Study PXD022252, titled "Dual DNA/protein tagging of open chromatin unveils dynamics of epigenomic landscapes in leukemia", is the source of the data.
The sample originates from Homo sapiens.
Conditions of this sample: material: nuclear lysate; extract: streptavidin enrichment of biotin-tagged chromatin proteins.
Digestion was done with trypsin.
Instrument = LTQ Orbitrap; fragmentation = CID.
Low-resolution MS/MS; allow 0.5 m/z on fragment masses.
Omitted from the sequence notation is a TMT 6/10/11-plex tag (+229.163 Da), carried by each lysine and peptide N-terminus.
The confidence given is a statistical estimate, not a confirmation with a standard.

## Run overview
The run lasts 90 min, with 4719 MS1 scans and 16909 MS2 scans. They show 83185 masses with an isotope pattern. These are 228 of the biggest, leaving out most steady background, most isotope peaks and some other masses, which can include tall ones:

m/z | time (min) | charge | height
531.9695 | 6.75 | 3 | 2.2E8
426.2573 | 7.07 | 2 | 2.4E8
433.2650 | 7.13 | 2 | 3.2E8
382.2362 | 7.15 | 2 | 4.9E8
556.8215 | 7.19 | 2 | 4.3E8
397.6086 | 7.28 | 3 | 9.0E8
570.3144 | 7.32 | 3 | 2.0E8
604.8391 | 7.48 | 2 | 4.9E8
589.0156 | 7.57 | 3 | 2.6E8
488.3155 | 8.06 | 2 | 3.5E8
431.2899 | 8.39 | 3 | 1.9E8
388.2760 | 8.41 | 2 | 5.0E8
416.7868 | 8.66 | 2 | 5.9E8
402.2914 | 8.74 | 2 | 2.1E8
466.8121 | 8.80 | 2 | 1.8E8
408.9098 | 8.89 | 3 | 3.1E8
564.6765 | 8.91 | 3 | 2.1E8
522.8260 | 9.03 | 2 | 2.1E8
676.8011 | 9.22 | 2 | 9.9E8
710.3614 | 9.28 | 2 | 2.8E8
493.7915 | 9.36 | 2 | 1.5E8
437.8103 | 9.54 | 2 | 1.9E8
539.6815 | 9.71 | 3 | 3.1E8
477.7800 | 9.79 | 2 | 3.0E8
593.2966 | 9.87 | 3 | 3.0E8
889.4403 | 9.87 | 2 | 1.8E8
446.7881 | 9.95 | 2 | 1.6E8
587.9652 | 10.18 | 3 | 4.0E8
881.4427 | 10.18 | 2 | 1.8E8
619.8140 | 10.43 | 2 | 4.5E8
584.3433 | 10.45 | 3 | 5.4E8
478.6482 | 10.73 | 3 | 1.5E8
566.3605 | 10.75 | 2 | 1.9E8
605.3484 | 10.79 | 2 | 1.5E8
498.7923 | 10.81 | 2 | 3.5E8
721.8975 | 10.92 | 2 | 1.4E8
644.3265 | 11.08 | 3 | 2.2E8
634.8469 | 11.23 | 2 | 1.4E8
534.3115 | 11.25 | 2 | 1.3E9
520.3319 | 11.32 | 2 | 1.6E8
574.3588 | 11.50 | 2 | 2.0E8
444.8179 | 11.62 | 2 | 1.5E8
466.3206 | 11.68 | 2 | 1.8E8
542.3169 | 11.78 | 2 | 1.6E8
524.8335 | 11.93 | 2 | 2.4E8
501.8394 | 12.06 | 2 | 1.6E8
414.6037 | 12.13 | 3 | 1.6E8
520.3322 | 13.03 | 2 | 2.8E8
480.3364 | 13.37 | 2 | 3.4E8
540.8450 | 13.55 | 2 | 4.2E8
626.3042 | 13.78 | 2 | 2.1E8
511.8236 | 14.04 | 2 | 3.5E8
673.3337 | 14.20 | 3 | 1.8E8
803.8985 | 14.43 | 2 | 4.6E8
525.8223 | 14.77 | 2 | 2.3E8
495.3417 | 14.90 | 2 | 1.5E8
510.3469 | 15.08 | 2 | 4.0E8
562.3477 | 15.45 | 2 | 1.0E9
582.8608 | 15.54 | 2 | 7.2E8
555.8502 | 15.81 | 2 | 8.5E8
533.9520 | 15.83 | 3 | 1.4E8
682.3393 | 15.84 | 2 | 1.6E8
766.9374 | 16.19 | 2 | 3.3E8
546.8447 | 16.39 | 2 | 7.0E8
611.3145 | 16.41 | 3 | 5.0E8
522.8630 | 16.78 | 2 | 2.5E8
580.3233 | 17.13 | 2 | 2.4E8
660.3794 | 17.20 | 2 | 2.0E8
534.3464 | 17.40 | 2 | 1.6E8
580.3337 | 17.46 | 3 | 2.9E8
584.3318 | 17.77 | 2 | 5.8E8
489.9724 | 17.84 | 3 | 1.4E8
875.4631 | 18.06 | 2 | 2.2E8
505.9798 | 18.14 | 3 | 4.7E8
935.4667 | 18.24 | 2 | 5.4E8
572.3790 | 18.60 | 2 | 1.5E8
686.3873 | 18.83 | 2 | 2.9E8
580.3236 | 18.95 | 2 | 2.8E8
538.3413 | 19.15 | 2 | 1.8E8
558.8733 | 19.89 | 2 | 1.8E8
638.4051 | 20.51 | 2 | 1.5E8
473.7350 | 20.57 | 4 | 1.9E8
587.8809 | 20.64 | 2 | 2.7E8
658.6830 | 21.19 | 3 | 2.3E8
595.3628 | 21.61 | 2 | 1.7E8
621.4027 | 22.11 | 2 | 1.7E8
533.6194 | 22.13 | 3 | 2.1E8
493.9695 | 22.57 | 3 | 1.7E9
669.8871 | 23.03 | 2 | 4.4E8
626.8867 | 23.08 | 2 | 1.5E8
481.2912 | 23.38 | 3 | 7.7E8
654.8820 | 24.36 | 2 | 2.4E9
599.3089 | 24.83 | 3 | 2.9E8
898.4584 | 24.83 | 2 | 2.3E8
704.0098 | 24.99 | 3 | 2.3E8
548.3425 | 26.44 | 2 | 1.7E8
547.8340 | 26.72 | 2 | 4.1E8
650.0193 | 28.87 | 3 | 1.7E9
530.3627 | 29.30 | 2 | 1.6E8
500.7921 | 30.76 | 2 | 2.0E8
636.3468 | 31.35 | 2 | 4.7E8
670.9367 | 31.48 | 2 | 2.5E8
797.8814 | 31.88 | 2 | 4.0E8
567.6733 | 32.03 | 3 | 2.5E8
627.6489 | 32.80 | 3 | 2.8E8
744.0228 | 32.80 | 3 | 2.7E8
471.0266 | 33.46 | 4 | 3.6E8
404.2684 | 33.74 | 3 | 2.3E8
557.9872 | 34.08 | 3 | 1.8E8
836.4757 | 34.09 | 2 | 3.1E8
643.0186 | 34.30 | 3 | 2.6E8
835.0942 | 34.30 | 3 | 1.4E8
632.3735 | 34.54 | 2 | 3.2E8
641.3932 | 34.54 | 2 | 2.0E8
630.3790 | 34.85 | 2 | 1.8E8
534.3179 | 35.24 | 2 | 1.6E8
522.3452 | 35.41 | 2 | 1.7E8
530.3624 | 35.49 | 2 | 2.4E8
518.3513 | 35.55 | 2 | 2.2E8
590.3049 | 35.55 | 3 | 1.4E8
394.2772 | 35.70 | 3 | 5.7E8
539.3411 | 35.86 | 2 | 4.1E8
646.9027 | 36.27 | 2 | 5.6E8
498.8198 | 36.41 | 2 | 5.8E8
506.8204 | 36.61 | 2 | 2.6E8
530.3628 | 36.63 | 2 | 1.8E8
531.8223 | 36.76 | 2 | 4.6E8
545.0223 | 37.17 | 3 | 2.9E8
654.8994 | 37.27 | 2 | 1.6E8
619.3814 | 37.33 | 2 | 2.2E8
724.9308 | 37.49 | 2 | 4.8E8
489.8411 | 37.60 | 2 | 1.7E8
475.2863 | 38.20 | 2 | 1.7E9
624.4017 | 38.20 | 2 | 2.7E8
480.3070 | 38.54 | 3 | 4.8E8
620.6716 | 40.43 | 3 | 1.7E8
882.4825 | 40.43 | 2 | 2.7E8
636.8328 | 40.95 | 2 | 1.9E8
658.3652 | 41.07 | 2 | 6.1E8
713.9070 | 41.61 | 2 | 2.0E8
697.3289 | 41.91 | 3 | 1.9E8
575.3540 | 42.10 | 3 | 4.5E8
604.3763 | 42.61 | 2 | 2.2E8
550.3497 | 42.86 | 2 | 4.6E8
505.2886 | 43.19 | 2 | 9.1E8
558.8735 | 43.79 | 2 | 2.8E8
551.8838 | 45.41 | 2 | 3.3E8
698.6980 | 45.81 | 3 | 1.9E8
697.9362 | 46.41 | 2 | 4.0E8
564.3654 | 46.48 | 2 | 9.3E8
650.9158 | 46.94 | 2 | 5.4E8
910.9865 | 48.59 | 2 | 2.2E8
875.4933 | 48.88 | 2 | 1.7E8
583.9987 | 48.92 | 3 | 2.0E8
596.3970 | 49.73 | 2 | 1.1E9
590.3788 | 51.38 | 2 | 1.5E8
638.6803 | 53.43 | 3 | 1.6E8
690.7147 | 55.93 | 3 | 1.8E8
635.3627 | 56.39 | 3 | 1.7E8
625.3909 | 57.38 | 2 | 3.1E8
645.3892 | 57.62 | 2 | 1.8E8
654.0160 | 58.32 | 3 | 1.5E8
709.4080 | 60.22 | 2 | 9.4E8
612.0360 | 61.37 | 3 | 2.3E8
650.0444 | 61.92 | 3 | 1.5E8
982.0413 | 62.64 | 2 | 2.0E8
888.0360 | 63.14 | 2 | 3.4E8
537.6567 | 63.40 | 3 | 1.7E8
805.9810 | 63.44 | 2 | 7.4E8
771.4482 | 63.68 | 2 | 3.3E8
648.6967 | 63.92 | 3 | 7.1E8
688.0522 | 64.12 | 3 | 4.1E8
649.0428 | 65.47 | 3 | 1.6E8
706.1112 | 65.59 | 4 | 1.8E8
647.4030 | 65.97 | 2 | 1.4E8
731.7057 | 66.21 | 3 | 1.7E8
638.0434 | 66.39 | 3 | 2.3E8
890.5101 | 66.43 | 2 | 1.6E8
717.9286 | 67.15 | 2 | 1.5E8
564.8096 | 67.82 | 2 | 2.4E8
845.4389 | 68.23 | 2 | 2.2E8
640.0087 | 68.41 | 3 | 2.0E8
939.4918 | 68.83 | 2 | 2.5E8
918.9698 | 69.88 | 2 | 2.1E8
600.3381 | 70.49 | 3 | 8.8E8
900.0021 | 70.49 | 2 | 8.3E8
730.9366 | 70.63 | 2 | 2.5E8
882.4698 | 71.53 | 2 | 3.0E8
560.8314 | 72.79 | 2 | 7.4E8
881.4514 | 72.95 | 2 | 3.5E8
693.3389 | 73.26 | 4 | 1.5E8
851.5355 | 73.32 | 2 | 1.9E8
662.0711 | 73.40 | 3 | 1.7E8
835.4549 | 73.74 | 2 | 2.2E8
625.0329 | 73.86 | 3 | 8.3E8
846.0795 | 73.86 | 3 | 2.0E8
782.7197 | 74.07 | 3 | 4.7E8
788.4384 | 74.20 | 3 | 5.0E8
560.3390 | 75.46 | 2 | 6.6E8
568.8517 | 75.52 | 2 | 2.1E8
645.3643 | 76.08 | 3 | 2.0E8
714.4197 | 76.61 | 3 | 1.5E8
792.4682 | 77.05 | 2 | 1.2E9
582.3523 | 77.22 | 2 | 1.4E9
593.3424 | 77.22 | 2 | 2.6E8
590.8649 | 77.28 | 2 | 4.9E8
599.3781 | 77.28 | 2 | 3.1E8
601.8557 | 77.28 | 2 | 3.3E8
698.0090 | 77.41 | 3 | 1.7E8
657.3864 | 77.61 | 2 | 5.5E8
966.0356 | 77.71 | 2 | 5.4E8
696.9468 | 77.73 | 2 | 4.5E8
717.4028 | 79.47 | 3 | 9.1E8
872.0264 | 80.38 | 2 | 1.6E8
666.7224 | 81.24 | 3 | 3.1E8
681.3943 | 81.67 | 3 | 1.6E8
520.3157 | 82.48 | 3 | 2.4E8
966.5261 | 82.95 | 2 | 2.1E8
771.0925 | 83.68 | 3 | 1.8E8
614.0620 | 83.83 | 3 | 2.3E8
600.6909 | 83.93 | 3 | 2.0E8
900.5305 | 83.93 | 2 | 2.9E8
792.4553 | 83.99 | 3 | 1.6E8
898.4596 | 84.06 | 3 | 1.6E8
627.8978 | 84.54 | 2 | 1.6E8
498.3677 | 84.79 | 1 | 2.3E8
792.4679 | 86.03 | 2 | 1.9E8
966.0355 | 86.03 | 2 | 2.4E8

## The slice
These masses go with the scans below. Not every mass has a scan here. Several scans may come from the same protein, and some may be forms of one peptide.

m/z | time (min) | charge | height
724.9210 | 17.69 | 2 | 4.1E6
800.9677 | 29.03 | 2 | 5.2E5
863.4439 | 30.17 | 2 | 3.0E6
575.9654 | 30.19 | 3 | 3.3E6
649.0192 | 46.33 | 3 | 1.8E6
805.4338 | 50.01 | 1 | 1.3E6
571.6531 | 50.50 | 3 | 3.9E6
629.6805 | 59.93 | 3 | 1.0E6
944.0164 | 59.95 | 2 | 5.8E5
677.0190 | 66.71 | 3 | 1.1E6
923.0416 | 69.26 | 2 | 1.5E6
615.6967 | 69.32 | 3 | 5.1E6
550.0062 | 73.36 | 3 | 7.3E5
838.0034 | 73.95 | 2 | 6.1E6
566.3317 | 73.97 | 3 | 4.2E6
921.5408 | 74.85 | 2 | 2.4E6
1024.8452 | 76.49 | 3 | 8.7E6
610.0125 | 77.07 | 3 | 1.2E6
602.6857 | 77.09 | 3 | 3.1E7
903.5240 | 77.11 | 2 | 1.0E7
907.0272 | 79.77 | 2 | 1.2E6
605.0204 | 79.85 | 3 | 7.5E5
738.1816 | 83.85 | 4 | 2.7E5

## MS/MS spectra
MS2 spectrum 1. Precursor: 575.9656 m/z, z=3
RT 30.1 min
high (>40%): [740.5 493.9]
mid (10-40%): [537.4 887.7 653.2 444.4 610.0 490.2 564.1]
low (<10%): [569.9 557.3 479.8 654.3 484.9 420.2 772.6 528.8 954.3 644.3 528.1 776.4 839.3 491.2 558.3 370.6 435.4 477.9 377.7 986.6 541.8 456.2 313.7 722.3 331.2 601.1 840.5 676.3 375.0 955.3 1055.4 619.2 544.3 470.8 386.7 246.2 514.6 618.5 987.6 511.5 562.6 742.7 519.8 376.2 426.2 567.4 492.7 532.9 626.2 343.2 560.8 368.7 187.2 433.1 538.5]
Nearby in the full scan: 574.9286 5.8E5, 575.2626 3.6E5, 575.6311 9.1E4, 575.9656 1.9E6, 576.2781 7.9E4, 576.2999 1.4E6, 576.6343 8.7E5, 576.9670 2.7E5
Assigned peaks: 375.0 (y3 +EAR) | 490.2 (y4 +D) | 653.2 (y5 +Y) | 370.6 (y6^2 +S) | 839.3 (y7 +V) | 420.2 (y7^2) | 954.3 (y8 +D) | 477.9 (y8^2) | 541.8 (y9^2 +Q) | 456.2 (b2 +LL) | 557.3 (b3 +T) | 644.3 (b4 +S) | 772.6 (b5 +Q) | 444.4 (b6^2 +D) | 986.6 (b7 +V) | 493.9 (b7^2) | 537.4 (b8^2 +S) | 676.3 (b10^2 +YD) | 740.5 (b11^2 +E) | 776.4 (b12^2 +A) | 722.3 (y6-H2O) | 435.4 (b6-H2O^2) | 484.9 (b7-H2O^2) | 610.0 (b9-H2O^2) | 569.9 (parent-H2O^3) | 491.2 (y4 13C) | 558.3 (b3 13C) | 654.3 (y5 13C) | 840.5 (y7 13C) | 955.3 (y8 13C) | 987.6 (b7 13C)
Best hit: LLTSQDVSYDEAR
Confidence in the match: confident

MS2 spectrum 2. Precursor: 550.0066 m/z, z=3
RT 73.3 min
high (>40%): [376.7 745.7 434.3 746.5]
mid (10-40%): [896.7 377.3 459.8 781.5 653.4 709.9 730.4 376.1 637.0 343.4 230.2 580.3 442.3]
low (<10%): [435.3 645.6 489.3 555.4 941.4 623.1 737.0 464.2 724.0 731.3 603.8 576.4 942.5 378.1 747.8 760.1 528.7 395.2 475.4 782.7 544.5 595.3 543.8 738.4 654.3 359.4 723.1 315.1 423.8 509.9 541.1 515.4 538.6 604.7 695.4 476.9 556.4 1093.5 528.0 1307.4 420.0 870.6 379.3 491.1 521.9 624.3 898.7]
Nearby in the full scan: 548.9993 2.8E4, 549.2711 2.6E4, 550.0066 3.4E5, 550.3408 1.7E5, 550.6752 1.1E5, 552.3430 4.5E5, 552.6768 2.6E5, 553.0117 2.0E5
Assigned peaks: 376.1 (y1 +K) | 489.3 (y2 +L) | 730.4 (y4 +LQ) | 434.3 (y5^2 +D[+21.9819]) | 1093.5 (y7 +PE) | 603.8 (y8^2 +L) | 653.4 (y9^2 +V) | 442.3 (b2 +IV) | 555.4 (b3 +L) | 781.5 (b5 +PE) | 459.8 (b6^2 +D[+21.9819]) | 580.3 (b8^2 +LQ) | 637.0 (b9^2 +L) | 556.4 (b3 13C) | 731.3 (y4 13C)
Best hit: IVLPEDLQLK and a sodium ion in place of a proton (+21.982 Da), position not fixed by the fragments
Confidence in the match: fairly confident

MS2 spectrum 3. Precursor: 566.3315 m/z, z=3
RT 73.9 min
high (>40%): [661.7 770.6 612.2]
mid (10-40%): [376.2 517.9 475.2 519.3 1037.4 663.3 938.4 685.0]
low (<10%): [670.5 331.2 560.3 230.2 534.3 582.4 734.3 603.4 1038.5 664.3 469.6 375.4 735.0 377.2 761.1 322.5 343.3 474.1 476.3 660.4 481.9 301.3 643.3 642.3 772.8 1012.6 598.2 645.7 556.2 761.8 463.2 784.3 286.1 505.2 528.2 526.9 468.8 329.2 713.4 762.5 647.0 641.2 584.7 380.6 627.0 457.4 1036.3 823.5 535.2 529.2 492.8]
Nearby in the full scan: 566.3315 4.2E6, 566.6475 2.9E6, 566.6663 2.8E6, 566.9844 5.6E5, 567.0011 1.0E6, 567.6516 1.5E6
Assigned peaks: 376.2 (y1 +K) | 534.3 (y3 +AS) | 343.3 (y4^2 +E[+21.9819]) | 685.0 (y11^2) | 582.4 (b9^2) | 661.7 (b11^2 +AS) | 1037.4 (y8-H2O) | 519.3 (y8-H2O^2) | 560.3 (parent-H2O^3) | 377.2 (y1 13C) | 535.2 (y3 13C) | 1038.5 (y8-H2O 13C)
Best hit: VSILAAIDEASK, carrying a sodium ion in place of a proton (+21.982 Da) at an undetermined site
Confidence in the match: fairly confident

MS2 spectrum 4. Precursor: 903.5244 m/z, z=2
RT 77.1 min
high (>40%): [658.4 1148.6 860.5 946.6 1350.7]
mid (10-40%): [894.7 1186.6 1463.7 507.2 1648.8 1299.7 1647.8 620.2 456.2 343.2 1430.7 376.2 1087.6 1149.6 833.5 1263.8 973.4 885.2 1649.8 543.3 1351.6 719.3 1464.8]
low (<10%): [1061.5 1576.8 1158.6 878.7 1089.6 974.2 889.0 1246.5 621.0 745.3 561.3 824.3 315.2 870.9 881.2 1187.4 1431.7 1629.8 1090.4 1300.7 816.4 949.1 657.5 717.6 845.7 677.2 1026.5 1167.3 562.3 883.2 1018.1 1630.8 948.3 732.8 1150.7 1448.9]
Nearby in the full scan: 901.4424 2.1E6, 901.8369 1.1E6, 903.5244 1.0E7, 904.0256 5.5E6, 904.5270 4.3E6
Assigned peaks: 376.2 (y1 +K) | 507.2 (y2 +M) | 620.2 (y3 +L) | 719.3 (y4 +V) | 833.5 (y5 +N) | 946.6 (y6 +L) | 1061.5 (y7 +D) | 1148.6 (y8 +S) | 1263.8 (y9 +D) | 1350.7 (y10 +S) | 1463.7 (y11 +L) | 343.2 (b1 +L) | 456.2 (b2 +L) | 543.3 (b3 +S) | 658.4 (b4 +D) | 745.3 (b5 +S) | 860.5 (b6 +D) | 973.4 (b7 +L) | 1087.6 (b8 +N) | 1186.6 (b9 +V) | 1299.7 (b10 +L) | 1430.7 (b11 +M) | 816.4 (y5-NH3) | 315.2 (a1) | 1158.6 (a9) | 894.7 (parent-H2O^2) | 974.2 (b7 13C) | 1149.6 (y8 13C) | 1300.7 (b10 13C) | 1351.6 (y10 13C) | 1431.7 (b11 13C) | 1464.8 (y11 13C)
Best hit: LLSDSDLNVLMK
Confidence in the match: confident

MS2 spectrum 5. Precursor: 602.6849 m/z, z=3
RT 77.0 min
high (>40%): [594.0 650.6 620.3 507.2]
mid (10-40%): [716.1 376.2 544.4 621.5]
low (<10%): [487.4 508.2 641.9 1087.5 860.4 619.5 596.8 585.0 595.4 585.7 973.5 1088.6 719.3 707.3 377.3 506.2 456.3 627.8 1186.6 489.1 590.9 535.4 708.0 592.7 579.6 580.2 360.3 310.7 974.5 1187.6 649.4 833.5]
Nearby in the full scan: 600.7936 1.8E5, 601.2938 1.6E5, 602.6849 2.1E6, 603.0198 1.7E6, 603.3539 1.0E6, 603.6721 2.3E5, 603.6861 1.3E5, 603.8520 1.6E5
Same neutral mass as scan 4, at another charge and at about the same time. Shared peaks include scan 4's b7, b8, b9, y1, y2, y3, y4 and y5.
Assigned peaks: 376.2 (y1 +K) | 507.2 (y2 +M) | 620.3 (y3 +L) | 719.3 (y4 +V) | 833.5 (y5 +N) | 456.3 (b2 +LL) | 860.4 (b6) | 973.5 (b7 +L) | 487.4 (b7^2) | 1087.5 (b8 +N) | 544.4 (b8^2) | 1186.6 (b9 +V) | 594.0 (b9^2) | 650.6 (b10^2 +L) | 716.1 (b11^2 +M) | 585.0 (b9-H2O^2) | 596.8 (parent-H2O^3) | 377.3 (y1 13C) | 508.2 (y2 13C) | 974.5 (b7 13C) | 1088.6 (b8 13C) | 1187.6 (b9 13C)
Best hit: LLSDSDLNVLMK
Confidence in the match: confident

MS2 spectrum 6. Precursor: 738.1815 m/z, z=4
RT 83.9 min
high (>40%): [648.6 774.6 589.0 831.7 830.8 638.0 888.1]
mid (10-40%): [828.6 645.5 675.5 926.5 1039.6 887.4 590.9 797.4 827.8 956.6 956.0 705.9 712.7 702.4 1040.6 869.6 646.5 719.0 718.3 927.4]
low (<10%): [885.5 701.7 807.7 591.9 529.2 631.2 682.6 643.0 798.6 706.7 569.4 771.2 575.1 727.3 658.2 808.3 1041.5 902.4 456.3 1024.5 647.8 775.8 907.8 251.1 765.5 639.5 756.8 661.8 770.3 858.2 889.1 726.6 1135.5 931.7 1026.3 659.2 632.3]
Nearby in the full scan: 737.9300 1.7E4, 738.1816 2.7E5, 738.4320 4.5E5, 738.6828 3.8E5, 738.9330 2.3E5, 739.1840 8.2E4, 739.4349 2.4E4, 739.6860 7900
Assigned peaks: 529.2 (y5) | 658.2 (y6 +E) | 1024.5 (y10) | 648.6 (y12^2 +DR) | 705.9 (y13^2 +D) | 774.6 (y14^2 +H) | 830.8 (y15^2 +L) | 887.4 (y16^2 +L) | 956.0 (y17^2 +H) | 638.0 (y17^3) | 675.5 (y18^3 +I) | 456.3 (b2 +LI) | 569.4 (b3 +I) | 682.6 (b4 +L) | 797.4 (b5 +D) | 926.5 (b6 +E) | 1039.6 (b7 +I) | 589.0 (b8^2 +H) | 645.5 (b9^2 +L) | 702.4 (b10^2 +L) | 827.8 (b12^2 +HD) | 885.5 (b13^2 +D) | 831.7 (b20^3) | 590.9 (y11^2 or b13^3) | 798.6 (b5 13C) | 927.4 (b6 13C)
Best hit: LIILDEIHLLHDDRGPVLEALVAR
Confidence in the match: confident

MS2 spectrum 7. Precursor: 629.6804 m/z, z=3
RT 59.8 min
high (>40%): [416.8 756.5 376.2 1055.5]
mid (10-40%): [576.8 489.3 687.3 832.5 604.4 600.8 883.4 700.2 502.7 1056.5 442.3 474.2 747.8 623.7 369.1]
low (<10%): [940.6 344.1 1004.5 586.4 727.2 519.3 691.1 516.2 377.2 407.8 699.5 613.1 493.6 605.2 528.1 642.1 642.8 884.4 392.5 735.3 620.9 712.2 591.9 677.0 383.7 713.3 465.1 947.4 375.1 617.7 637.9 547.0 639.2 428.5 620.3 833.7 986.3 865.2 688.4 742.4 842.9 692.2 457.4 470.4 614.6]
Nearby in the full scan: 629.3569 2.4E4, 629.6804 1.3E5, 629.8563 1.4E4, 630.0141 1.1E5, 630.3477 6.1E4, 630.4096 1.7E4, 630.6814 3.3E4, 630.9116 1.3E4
Assigned peaks: 376.2 (y1 +K) | 489.3 (y2 +L) | 604.4 (y3 +D) | 832.5 (y5 +PM) | 416.8 (y5^2) | 474.2 (y6^2 +D) | 1004.5 (y7 +G) | 502.7 (y7^2) | 600.8 (y9^2 +PV) | 687.3 (b4) | 344.1 (b4^2) | 883.4 (b6 +PV) | 442.3 (b6^2) | 940.6 (b7 +G) | 1055.5 (b8 +D) | 576.8 (b9^2 +P) | 756.5 (b12^2 +MDL) | 519.3 (b8-H2O^2) | 586.4 (b3 or y3-H2O) | 623.7 (parent-H2O^3) | 377.2 (y1 13C) | 605.2 (y3 13C) | 688.4 (b4 13C) | 884.4 (b6 13C) | 1056.5 (b8 13C)
Best hit: LQDTPVGDPMDLK
Confidence in the match: confident

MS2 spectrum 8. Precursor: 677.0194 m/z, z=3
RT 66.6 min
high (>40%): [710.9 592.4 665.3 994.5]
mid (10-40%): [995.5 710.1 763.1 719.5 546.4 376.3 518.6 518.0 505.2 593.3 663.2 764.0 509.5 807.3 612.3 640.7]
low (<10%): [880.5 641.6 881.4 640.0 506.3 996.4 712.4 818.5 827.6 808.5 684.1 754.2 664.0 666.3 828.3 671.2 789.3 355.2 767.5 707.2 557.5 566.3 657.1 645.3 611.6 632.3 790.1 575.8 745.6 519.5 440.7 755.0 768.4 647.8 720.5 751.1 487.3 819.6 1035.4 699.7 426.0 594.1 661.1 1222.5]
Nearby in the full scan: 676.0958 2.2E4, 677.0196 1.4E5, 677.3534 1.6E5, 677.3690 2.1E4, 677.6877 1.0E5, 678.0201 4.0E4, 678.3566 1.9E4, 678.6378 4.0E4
Assigned peaks: 376.3 (y1 +K) | 505.2 (y2 +E) | 592.4 (y3 +S) | 663.2 (y4 +A) | 807.3 (y6 +GS) | 1035.4 (y8 +PM) | 518.6 (y8^2) | 767.5 (b4) | 880.5 (b5 +L) | 994.5 (b6 +N) | 546.4 (b7^2 +P) | 1222.5 (b8 +M) | 640.7 (b9^2 +G) | 719.5 (b11^2 +SA) | 763.1 (b12^2 +S) | 827.6 (b13^2 +E) | 487.3 (y2-H2O) | 645.3 (y4-H2O) | 818.5 (b13-H2O^2 or y13-NH3^2) | 506.3 (y2 13C) | 593.3 (y3 13C) | 664.0 (y4 13C)
Best hit: FFENLNPMGSASEK
Confidence in the match: confident

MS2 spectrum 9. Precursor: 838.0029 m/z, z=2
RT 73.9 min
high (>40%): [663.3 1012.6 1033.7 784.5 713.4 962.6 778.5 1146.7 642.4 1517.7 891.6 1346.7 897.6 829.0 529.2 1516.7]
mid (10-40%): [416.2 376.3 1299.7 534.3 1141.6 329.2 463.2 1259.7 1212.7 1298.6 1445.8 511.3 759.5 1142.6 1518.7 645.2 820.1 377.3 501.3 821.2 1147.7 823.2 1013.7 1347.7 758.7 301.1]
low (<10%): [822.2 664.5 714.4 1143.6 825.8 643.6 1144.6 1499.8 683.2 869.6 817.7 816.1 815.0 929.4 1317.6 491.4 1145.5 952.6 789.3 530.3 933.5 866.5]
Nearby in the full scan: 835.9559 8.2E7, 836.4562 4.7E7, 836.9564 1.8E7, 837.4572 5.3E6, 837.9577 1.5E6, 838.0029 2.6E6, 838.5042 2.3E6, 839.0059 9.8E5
Assigned peaks: 376.3 (y1 +K) | 463.2 (y2 +S) | 534.3 (y3 +A) | 663.3 (y4 +E) | 778.5 (y5 +D) | 891.6 (y6 +I) | 962.6 (y7 +A) | 1033.7 (y8 +A) | 1146.7 (y9 +L) | 1259.7 (y10 +I) | 1346.7 (y11 +S) | 329.2 (b1 +V) | 416.2 (b2 +S) | 529.2 (b3 +I) | 642.4 (b4 +L) | 713.4 (b5 +A) | 784.5 (b6 +A) | 897.6 (b7 +I) | 1012.6 (b8 +D) | 1141.6 (b9 +E) | 1212.7 (b10 +A) | 1299.7 (b11 +S) | 511.3 (b3-H2O) | 301.1 (a1) | 501.3 (a3) | 869.6 (a7) | 829.0 (parent-H2O^2) | 377.3 (y1 13C) | 530.3 (b3 13C) | 714.4 (b5 13C) | 1013.7 (b8 13C) | 1142.6 (b9 13C) | 1147.7 (y9 13C) | 1347.7 (y11 13C)
Best hit: VSILAAIDEASK
Confidence in the match: confident

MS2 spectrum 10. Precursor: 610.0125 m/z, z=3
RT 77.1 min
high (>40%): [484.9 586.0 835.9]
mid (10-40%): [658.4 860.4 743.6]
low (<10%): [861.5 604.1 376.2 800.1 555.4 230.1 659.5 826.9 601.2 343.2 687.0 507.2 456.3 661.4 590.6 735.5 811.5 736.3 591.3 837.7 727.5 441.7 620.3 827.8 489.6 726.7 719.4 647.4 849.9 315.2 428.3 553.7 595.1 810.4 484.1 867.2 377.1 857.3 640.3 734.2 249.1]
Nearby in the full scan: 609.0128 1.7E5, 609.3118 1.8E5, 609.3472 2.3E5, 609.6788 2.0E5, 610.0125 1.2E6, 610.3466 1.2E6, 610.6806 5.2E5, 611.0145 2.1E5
Assigned peaks: nothing assigned
Best hit: not identified

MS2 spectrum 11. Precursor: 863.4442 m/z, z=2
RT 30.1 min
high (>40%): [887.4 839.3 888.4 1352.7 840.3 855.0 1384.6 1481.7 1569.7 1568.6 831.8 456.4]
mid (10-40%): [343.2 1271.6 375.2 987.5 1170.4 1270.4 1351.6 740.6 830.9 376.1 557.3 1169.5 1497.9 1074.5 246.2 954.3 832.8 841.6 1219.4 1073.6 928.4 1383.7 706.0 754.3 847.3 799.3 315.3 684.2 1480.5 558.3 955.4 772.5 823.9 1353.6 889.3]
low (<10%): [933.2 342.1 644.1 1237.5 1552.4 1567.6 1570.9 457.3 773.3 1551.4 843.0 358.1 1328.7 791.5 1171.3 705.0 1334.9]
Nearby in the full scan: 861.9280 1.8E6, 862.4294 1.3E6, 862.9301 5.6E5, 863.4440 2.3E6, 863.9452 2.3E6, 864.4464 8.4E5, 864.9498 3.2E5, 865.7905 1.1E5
Same neutral mass as scan 1, at another charge and at about the same time. Recurring here: that scan's b2, b3, b4, b5, y3, y7 and y8.
Assigned peaks: 246.2 (y2 +AR) | 375.2 (y3 +E) | 839.3 (y7) | 954.3 (y8 +D) | 1169.5 (y10 +SQ) | 1270.4 (y11 +T) | 1383.7 (y12 +L) | 343.2 (b1 +L) | 456.4 (b2 +L) | 557.3 (b3 +T) | 644.1 (b4 +S) | 772.5 (b5 +Q) | 887.4 (b6 +D) | 1073.6 (b8 +VS) | 1351.6 (b10 +YD) | 1480.5 (b11 +E) | 358.1 (y3-NH3) | 754.3 (b5-H2O) | 1334.9 (b10-NH3) | 315.3 (a1) | 457.3 (b2 13C) | 840.3 (y7 13C) | 955.4 (y8 13C)
Best hit: LLTSQDVSYDEAR
Confidence in the match: confident

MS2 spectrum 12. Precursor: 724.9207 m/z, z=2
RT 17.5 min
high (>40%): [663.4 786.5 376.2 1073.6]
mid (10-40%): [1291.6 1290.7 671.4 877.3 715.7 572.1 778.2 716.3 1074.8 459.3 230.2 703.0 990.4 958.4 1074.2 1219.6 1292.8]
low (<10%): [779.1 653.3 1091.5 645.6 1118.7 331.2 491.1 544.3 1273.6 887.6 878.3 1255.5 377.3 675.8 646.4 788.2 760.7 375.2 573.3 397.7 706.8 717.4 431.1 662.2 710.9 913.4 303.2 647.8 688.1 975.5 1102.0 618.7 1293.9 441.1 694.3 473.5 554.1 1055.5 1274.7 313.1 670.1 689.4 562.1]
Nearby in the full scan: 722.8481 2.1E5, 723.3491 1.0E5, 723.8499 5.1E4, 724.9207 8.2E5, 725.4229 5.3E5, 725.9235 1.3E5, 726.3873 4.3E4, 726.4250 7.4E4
Assigned peaks: 376.2 (y1 +K) | 491.1 (y2 +D) | 562.1 (y3 +A) | 663.4 (y4 +T) | 778.2 (y5 +D) | 877.3 (y6 +V) | 990.4 (y7 +L) | 1118.7 (y8 +Q) | 331.2 (b1 +T) | 459.3 (b2 +Q) | 572.1 (b3 +L) | 671.4 (b4 +V) | 786.5 (b5 +D) | 887.6 (b6 +T) | 958.4 (b7 +A) | 1073.6 (b8 +D) | 441.1 (b2-H2O) | 653.3 (b4-H2O) | 1055.5 (b8-H2O) | 303.2 (a1) | 715.7 (parent-H2O^2) | 377.3 (y1 13C) | 573.3 (b3 13C) | 779.1 (y5 13C) | 878.3 (y6 13C)
Best hit: TQLVDTADK
Confidence in the match: confident

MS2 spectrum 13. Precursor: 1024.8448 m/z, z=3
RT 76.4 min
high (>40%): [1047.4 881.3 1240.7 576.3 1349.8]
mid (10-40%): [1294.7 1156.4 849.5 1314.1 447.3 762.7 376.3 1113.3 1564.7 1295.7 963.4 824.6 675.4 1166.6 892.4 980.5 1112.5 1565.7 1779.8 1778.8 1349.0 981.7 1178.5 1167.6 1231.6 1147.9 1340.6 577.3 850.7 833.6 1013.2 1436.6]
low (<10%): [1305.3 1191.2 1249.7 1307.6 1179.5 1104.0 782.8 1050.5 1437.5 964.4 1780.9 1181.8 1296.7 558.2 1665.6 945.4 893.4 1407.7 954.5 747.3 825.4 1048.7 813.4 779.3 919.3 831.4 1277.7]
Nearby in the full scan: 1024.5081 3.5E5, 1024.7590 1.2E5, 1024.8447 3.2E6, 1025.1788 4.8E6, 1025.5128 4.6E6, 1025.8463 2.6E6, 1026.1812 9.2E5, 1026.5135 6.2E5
Assigned peaks: 376.3 (y1 +K) | 447.3 (y2 +A) | 576.3 (y3 +E) | 675.4 (y4 +V) | 849.5 (y6 +SS) | 980.5 (y7 +M) | 1166.6 (y8 +W) | 1294.7 (y9 +Q) | 1407.7 (y10 +I) | 1147.9 (y19^2) | 779.3 (b5) | 892.4 (b6 +I) | 963.4 (b7 +A) | 1050.5 (b8 +S) | 1178.5 (b9 +Q) | 1307.6 (b10 +E) | 1436.6 (b11 +E) | 747.3 (b12^2 +G) | 1564.7 (b13 +A) | 782.8 (b13^2) | 1665.6 (b14 +T) | 833.6 (b14^2) | 1778.8 (b15 +I) | 1047.4 (b17^2 +QW) | 1112.5 (b18^2 +M) | 1156.4 (b19^2 +S) | 1314.1 (b22^2 +SVE) | 1349.0 (b23^2 +A) | 558.2 (y3-H2O) | 831.4 (y6-H2O) | 1277.7 (y9-NH3) | 824.6 (b14-H2O^2) | 881.3 (b15-H2O^2) | 1104.0 (b18-H2O^2 or b18-NH3^2) | 1340.6 (b23-H2O^2 or b23-NH3^2) | 577.3 (y3 13C) | 893.4 (b6 13C) | 964.4 (b7 13C) | 1167.6 (y8 13C) | 1179.5 (b9 13C) | 1295.7 (y9 13C) | 1437.5 (b11 13C) | 1565.7 (b13 13C) | 1779.8 (b15 13C)
Best hit: TMTSEIASQEEGATIQWMSSVEAK
Confidence in the match: confident

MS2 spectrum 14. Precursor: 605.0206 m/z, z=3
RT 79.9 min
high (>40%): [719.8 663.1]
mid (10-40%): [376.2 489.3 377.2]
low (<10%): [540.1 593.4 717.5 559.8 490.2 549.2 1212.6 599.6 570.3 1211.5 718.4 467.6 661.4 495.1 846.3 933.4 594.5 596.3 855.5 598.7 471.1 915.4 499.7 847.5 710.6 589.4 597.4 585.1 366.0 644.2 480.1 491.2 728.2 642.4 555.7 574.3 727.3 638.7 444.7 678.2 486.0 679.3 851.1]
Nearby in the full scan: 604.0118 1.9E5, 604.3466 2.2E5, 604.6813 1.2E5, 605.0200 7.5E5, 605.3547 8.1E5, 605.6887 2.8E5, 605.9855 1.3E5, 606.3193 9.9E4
Assigned peaks: 376.2 (y1 +K) | 489.3 (y2 +L) | 570.3 (b4) | 846.3 (b6 +FE) | 1211.5 (b9 +SYD) | 663.1 (b10^2 +L) | 719.8 (b11^2 +L) | 377.2 (y1 13C) | 490.2 (y2 13C)
Best hit: AVGLFESYDLLK
Confidence in the match: confident

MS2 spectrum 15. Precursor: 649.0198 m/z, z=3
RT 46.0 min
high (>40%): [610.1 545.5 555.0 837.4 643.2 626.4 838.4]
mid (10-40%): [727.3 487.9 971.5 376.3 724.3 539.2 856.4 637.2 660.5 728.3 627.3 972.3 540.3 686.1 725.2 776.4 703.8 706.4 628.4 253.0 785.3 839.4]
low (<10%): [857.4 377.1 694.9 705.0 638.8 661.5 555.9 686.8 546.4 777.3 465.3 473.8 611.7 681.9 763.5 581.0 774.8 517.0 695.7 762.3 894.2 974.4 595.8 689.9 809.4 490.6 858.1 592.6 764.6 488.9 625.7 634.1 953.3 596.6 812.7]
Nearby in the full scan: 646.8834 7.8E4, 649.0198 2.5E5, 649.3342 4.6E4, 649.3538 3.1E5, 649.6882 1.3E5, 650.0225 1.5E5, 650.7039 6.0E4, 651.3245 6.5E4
Assigned peaks: 376.3 (y1 +K) | 539.2 (y2 +Y) | 626.4 (y3 +S) | 727.3 (y4 +T) | 856.4 (y5 +E) | 971.5 (y6 +D) | 555.0 (y7^2 +H) | 724.3 (b4) | 837.4 (b5 +I) | 974.4 (b6 +H) | 487.9 (b6^2) | 545.5 (b7^2 +D) | 610.1 (b8^2 +E) | 660.5 (b9^2 +T) | 703.8 (b10^2 +S) | 706.4 (b4-H2O) | 694.9 (b10-H2O^2) | 809.4 (a5) | 785.3 (b11^2 or y11^2) | 643.2 (parent-H2O^3) | 627.3 (y3 13C) | 725.2 (b4 13C) | 857.4 (y5 13C) | 972.3 (y6 13C)
Best hit: FIYAIHDETSYK
Confidence in the match: confident

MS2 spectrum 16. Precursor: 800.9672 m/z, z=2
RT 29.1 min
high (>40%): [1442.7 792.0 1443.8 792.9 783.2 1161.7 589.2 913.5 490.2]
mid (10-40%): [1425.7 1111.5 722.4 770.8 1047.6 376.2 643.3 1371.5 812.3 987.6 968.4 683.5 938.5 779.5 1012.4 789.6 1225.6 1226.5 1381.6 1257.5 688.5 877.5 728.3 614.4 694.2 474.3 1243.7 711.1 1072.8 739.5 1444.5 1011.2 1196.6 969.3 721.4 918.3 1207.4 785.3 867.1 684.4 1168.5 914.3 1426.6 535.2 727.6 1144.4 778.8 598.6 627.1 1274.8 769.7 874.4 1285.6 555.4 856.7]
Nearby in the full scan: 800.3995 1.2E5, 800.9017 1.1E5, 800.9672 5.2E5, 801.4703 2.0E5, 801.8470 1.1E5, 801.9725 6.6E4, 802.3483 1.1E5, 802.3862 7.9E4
Assigned peaks: 376.2 (y1 +K) | 490.2 (y2 +N) | 589.2 (y3 +V) | 688.5 (y4 +V) | 789.6 (y5 +T) | 1047.6 (y7 +EE) | 1161.7 (y8 +N) | 1274.8 (y9 +L) | 683.5 (b4) | 812.3 (b5 +E) | 913.5 (b6 +T) | 1012.4 (b7 +V) | 1111.5 (b8 +V) | 1225.6 (b9 +N) | 792.0 (parent-H2O^2) | 684.4 (b4 13C) | 914.3 (b6 13C) | 1226.5 (b9 13C)
Best hit: PLNEETVVNK
Confidence in the match: confident

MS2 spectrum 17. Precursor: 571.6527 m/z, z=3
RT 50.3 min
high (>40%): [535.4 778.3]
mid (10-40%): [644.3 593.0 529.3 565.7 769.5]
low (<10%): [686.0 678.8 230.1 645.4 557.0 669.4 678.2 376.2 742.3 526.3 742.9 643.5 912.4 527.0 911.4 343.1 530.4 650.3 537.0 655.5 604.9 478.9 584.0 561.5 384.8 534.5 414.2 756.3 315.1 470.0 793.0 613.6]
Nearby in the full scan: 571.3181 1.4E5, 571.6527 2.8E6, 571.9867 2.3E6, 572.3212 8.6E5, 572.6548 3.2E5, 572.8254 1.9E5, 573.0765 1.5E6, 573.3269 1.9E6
Assigned peaks: 376.2 (y1 +K) | 535.4 (y7^2) | 593.0 (y8^2 +D) | 686.0 (y10^2 +AD) | 343.1 (b1 +L) | 414.2 (b2 +A) | 529.3 (b3 +D) | 644.3 (b4 +D) | 669.4 (b10^2) | 526.3 (y7-H2O^2) | 565.7 (parent-H2O^3) | 530.4 (b3 13C) | 645.4 (b4 13C)
Best hit: LADDLSTLQEK plus a sodium ion in place of a proton (+21.982 Da), site not determined
Confidence in the match: fairly confident

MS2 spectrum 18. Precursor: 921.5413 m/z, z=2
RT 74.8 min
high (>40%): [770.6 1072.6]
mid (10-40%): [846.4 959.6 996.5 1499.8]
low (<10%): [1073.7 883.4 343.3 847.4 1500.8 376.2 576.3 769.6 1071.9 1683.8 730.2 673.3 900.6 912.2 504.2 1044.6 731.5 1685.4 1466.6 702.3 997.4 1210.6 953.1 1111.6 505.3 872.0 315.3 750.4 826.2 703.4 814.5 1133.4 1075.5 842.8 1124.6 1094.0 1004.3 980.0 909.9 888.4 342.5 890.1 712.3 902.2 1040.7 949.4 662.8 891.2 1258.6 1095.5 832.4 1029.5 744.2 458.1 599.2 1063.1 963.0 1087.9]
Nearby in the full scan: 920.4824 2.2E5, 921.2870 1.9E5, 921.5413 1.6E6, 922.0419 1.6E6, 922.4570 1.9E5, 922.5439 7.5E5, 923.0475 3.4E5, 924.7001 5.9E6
Assigned peaks: 376.2 (y1 +K) | 576.3 (y3 +AE) | 673.3 (y4 +P) | 770.6 (y5 +P) | 883.4 (y6 +I) | 996.5 (y7 +L) | 1111.6 (y8 +D) | 1499.8 (y12) | 750.4 (y12^2) | 343.3 (b1 +L) | 731.5 (b5) | 846.4 (b6 +D) | 959.6 (b7 +L) | 1072.6 (b8 +I) | 1466.6 (b12) | 315.3 (a1) | 1044.6 (a8) | 847.4 (b6 13C) | 997.4 (y7 13C) | 1073.7 (b8 13C) | 1500.8 (y12 13C)
Best hit: LPSGFDLIPPAEK
Confidence in the match: confident

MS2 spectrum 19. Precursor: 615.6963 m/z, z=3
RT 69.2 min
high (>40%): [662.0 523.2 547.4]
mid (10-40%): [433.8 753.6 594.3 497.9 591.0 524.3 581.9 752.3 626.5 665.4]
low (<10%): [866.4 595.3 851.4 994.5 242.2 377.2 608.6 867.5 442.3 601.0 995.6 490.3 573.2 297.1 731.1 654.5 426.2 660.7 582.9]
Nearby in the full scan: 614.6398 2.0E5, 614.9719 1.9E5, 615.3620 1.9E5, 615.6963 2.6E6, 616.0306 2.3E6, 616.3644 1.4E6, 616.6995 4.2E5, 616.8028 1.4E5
Assigned peaks: 523.2 (y5) | 594.3 (y6 +A) | 665.4 (y7 +A) | 752.3 (y8 +S) | 851.4 (y9 +V) | 753.6 (b5) | 866.4 (b6 +L) | 433.8 (b6^2) | 994.5 (b7 +Q) | 497.9 (b7^2) | 547.4 (b8^2 +V) | 591.0 (b9^2 +S) | 626.5 (b10^2 +A) | 662.0 (b11^2 +A) | 581.9 (b9-H2O^2) | 524.3 (y5 13C) | 595.3 (y6 13C) | 867.5 (b6 13C) | 995.6 (b7 13C)
Best hit: VLPDVLQVSAAPPGPR
Confidence in the match: confident

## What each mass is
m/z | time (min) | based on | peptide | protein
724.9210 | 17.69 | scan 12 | TQLVDTADK | SPTB
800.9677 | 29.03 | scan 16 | PLNEETVVNK | BRCA2
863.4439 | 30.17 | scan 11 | LLTSQDVSYDEAR | SPTB
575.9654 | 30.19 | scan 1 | LLTSQDVSYDEAR | SPTB
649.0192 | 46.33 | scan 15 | FIYAIHDETSYK | BRCA2
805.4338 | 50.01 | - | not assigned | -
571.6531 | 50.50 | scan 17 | LADDLSTLQEK, carrying a sodium ion in place of a proton (+21.982 Da) at an undetermined site | NUMA1
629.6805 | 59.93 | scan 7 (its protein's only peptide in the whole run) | LQDTPVGDPMDLK | ATP13A2 (rests on one peptide)
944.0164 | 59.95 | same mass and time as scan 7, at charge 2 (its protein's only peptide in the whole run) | LQDTPVGDPMDLK | ATP13A2 (rests on one peptide)
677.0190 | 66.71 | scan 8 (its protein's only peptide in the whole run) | FFENLNPMGSASEK | SOS2 (rests on one peptide)
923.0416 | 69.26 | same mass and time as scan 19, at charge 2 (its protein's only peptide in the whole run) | VLPDVLQVSAAPPGPR | IGSF8 (rests on one peptide)
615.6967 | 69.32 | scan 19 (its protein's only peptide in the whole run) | VLPDVLQVSAAPPGPR | IGSF8 (rests on one peptide)
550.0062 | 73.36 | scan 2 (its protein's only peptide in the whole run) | IVLPEDLQLK + a sodium ion in place of a proton (+21.982 Da) (site open) | FANCL (rests on one peptide)
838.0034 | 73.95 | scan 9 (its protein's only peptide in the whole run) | VSILAAIDEASK | APOA1 of Bos taurus, a contaminant (rests on one peptide)
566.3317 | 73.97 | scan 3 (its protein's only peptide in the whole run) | VSILAAIDEASK, carrying a sodium ion in place of a proton (+21.982 Da) at an undetermined site | APOA1 of Bos taurus, a contaminant (rests on one peptide)
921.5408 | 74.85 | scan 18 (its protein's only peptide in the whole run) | LPSGFDLIPPAEK | TASOR2 (rests on one peptide)
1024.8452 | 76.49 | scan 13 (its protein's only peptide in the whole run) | TMTSEIASQEEGATIQWMSSVEAK | DDX52 (rests on one peptide)
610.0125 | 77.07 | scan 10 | not assigned | -
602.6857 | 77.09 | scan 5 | LLSDSDLNVLMK | ARMC8
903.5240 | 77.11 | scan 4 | LLSDSDLNVLMK | ARMC8
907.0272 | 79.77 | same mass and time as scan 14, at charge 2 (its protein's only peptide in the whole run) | AVGLFESYDLLK | SLC30A5 (rests on one peptide)
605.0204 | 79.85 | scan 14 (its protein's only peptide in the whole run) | AVGLFESYDLLK | SLC30A5 (rests on one peptide)
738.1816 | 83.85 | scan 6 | LIILDEIHLLHDDRGPVLEALVAR | SNRNP200

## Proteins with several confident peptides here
- Scans 1, 11 and 12: 2 peptides of Spectrin beta chain, erythrocytic (SPTB, P11277). These scans cover residues 1294-1306 and 1897-1905 of its 2137 residues.
- Scans 15 and 16: 2 peptides of Breast cancer type 2 susceptibility protein (BRCA2, P51587). These scans cover residues 458-467 and 590-601 of its 3418 residues.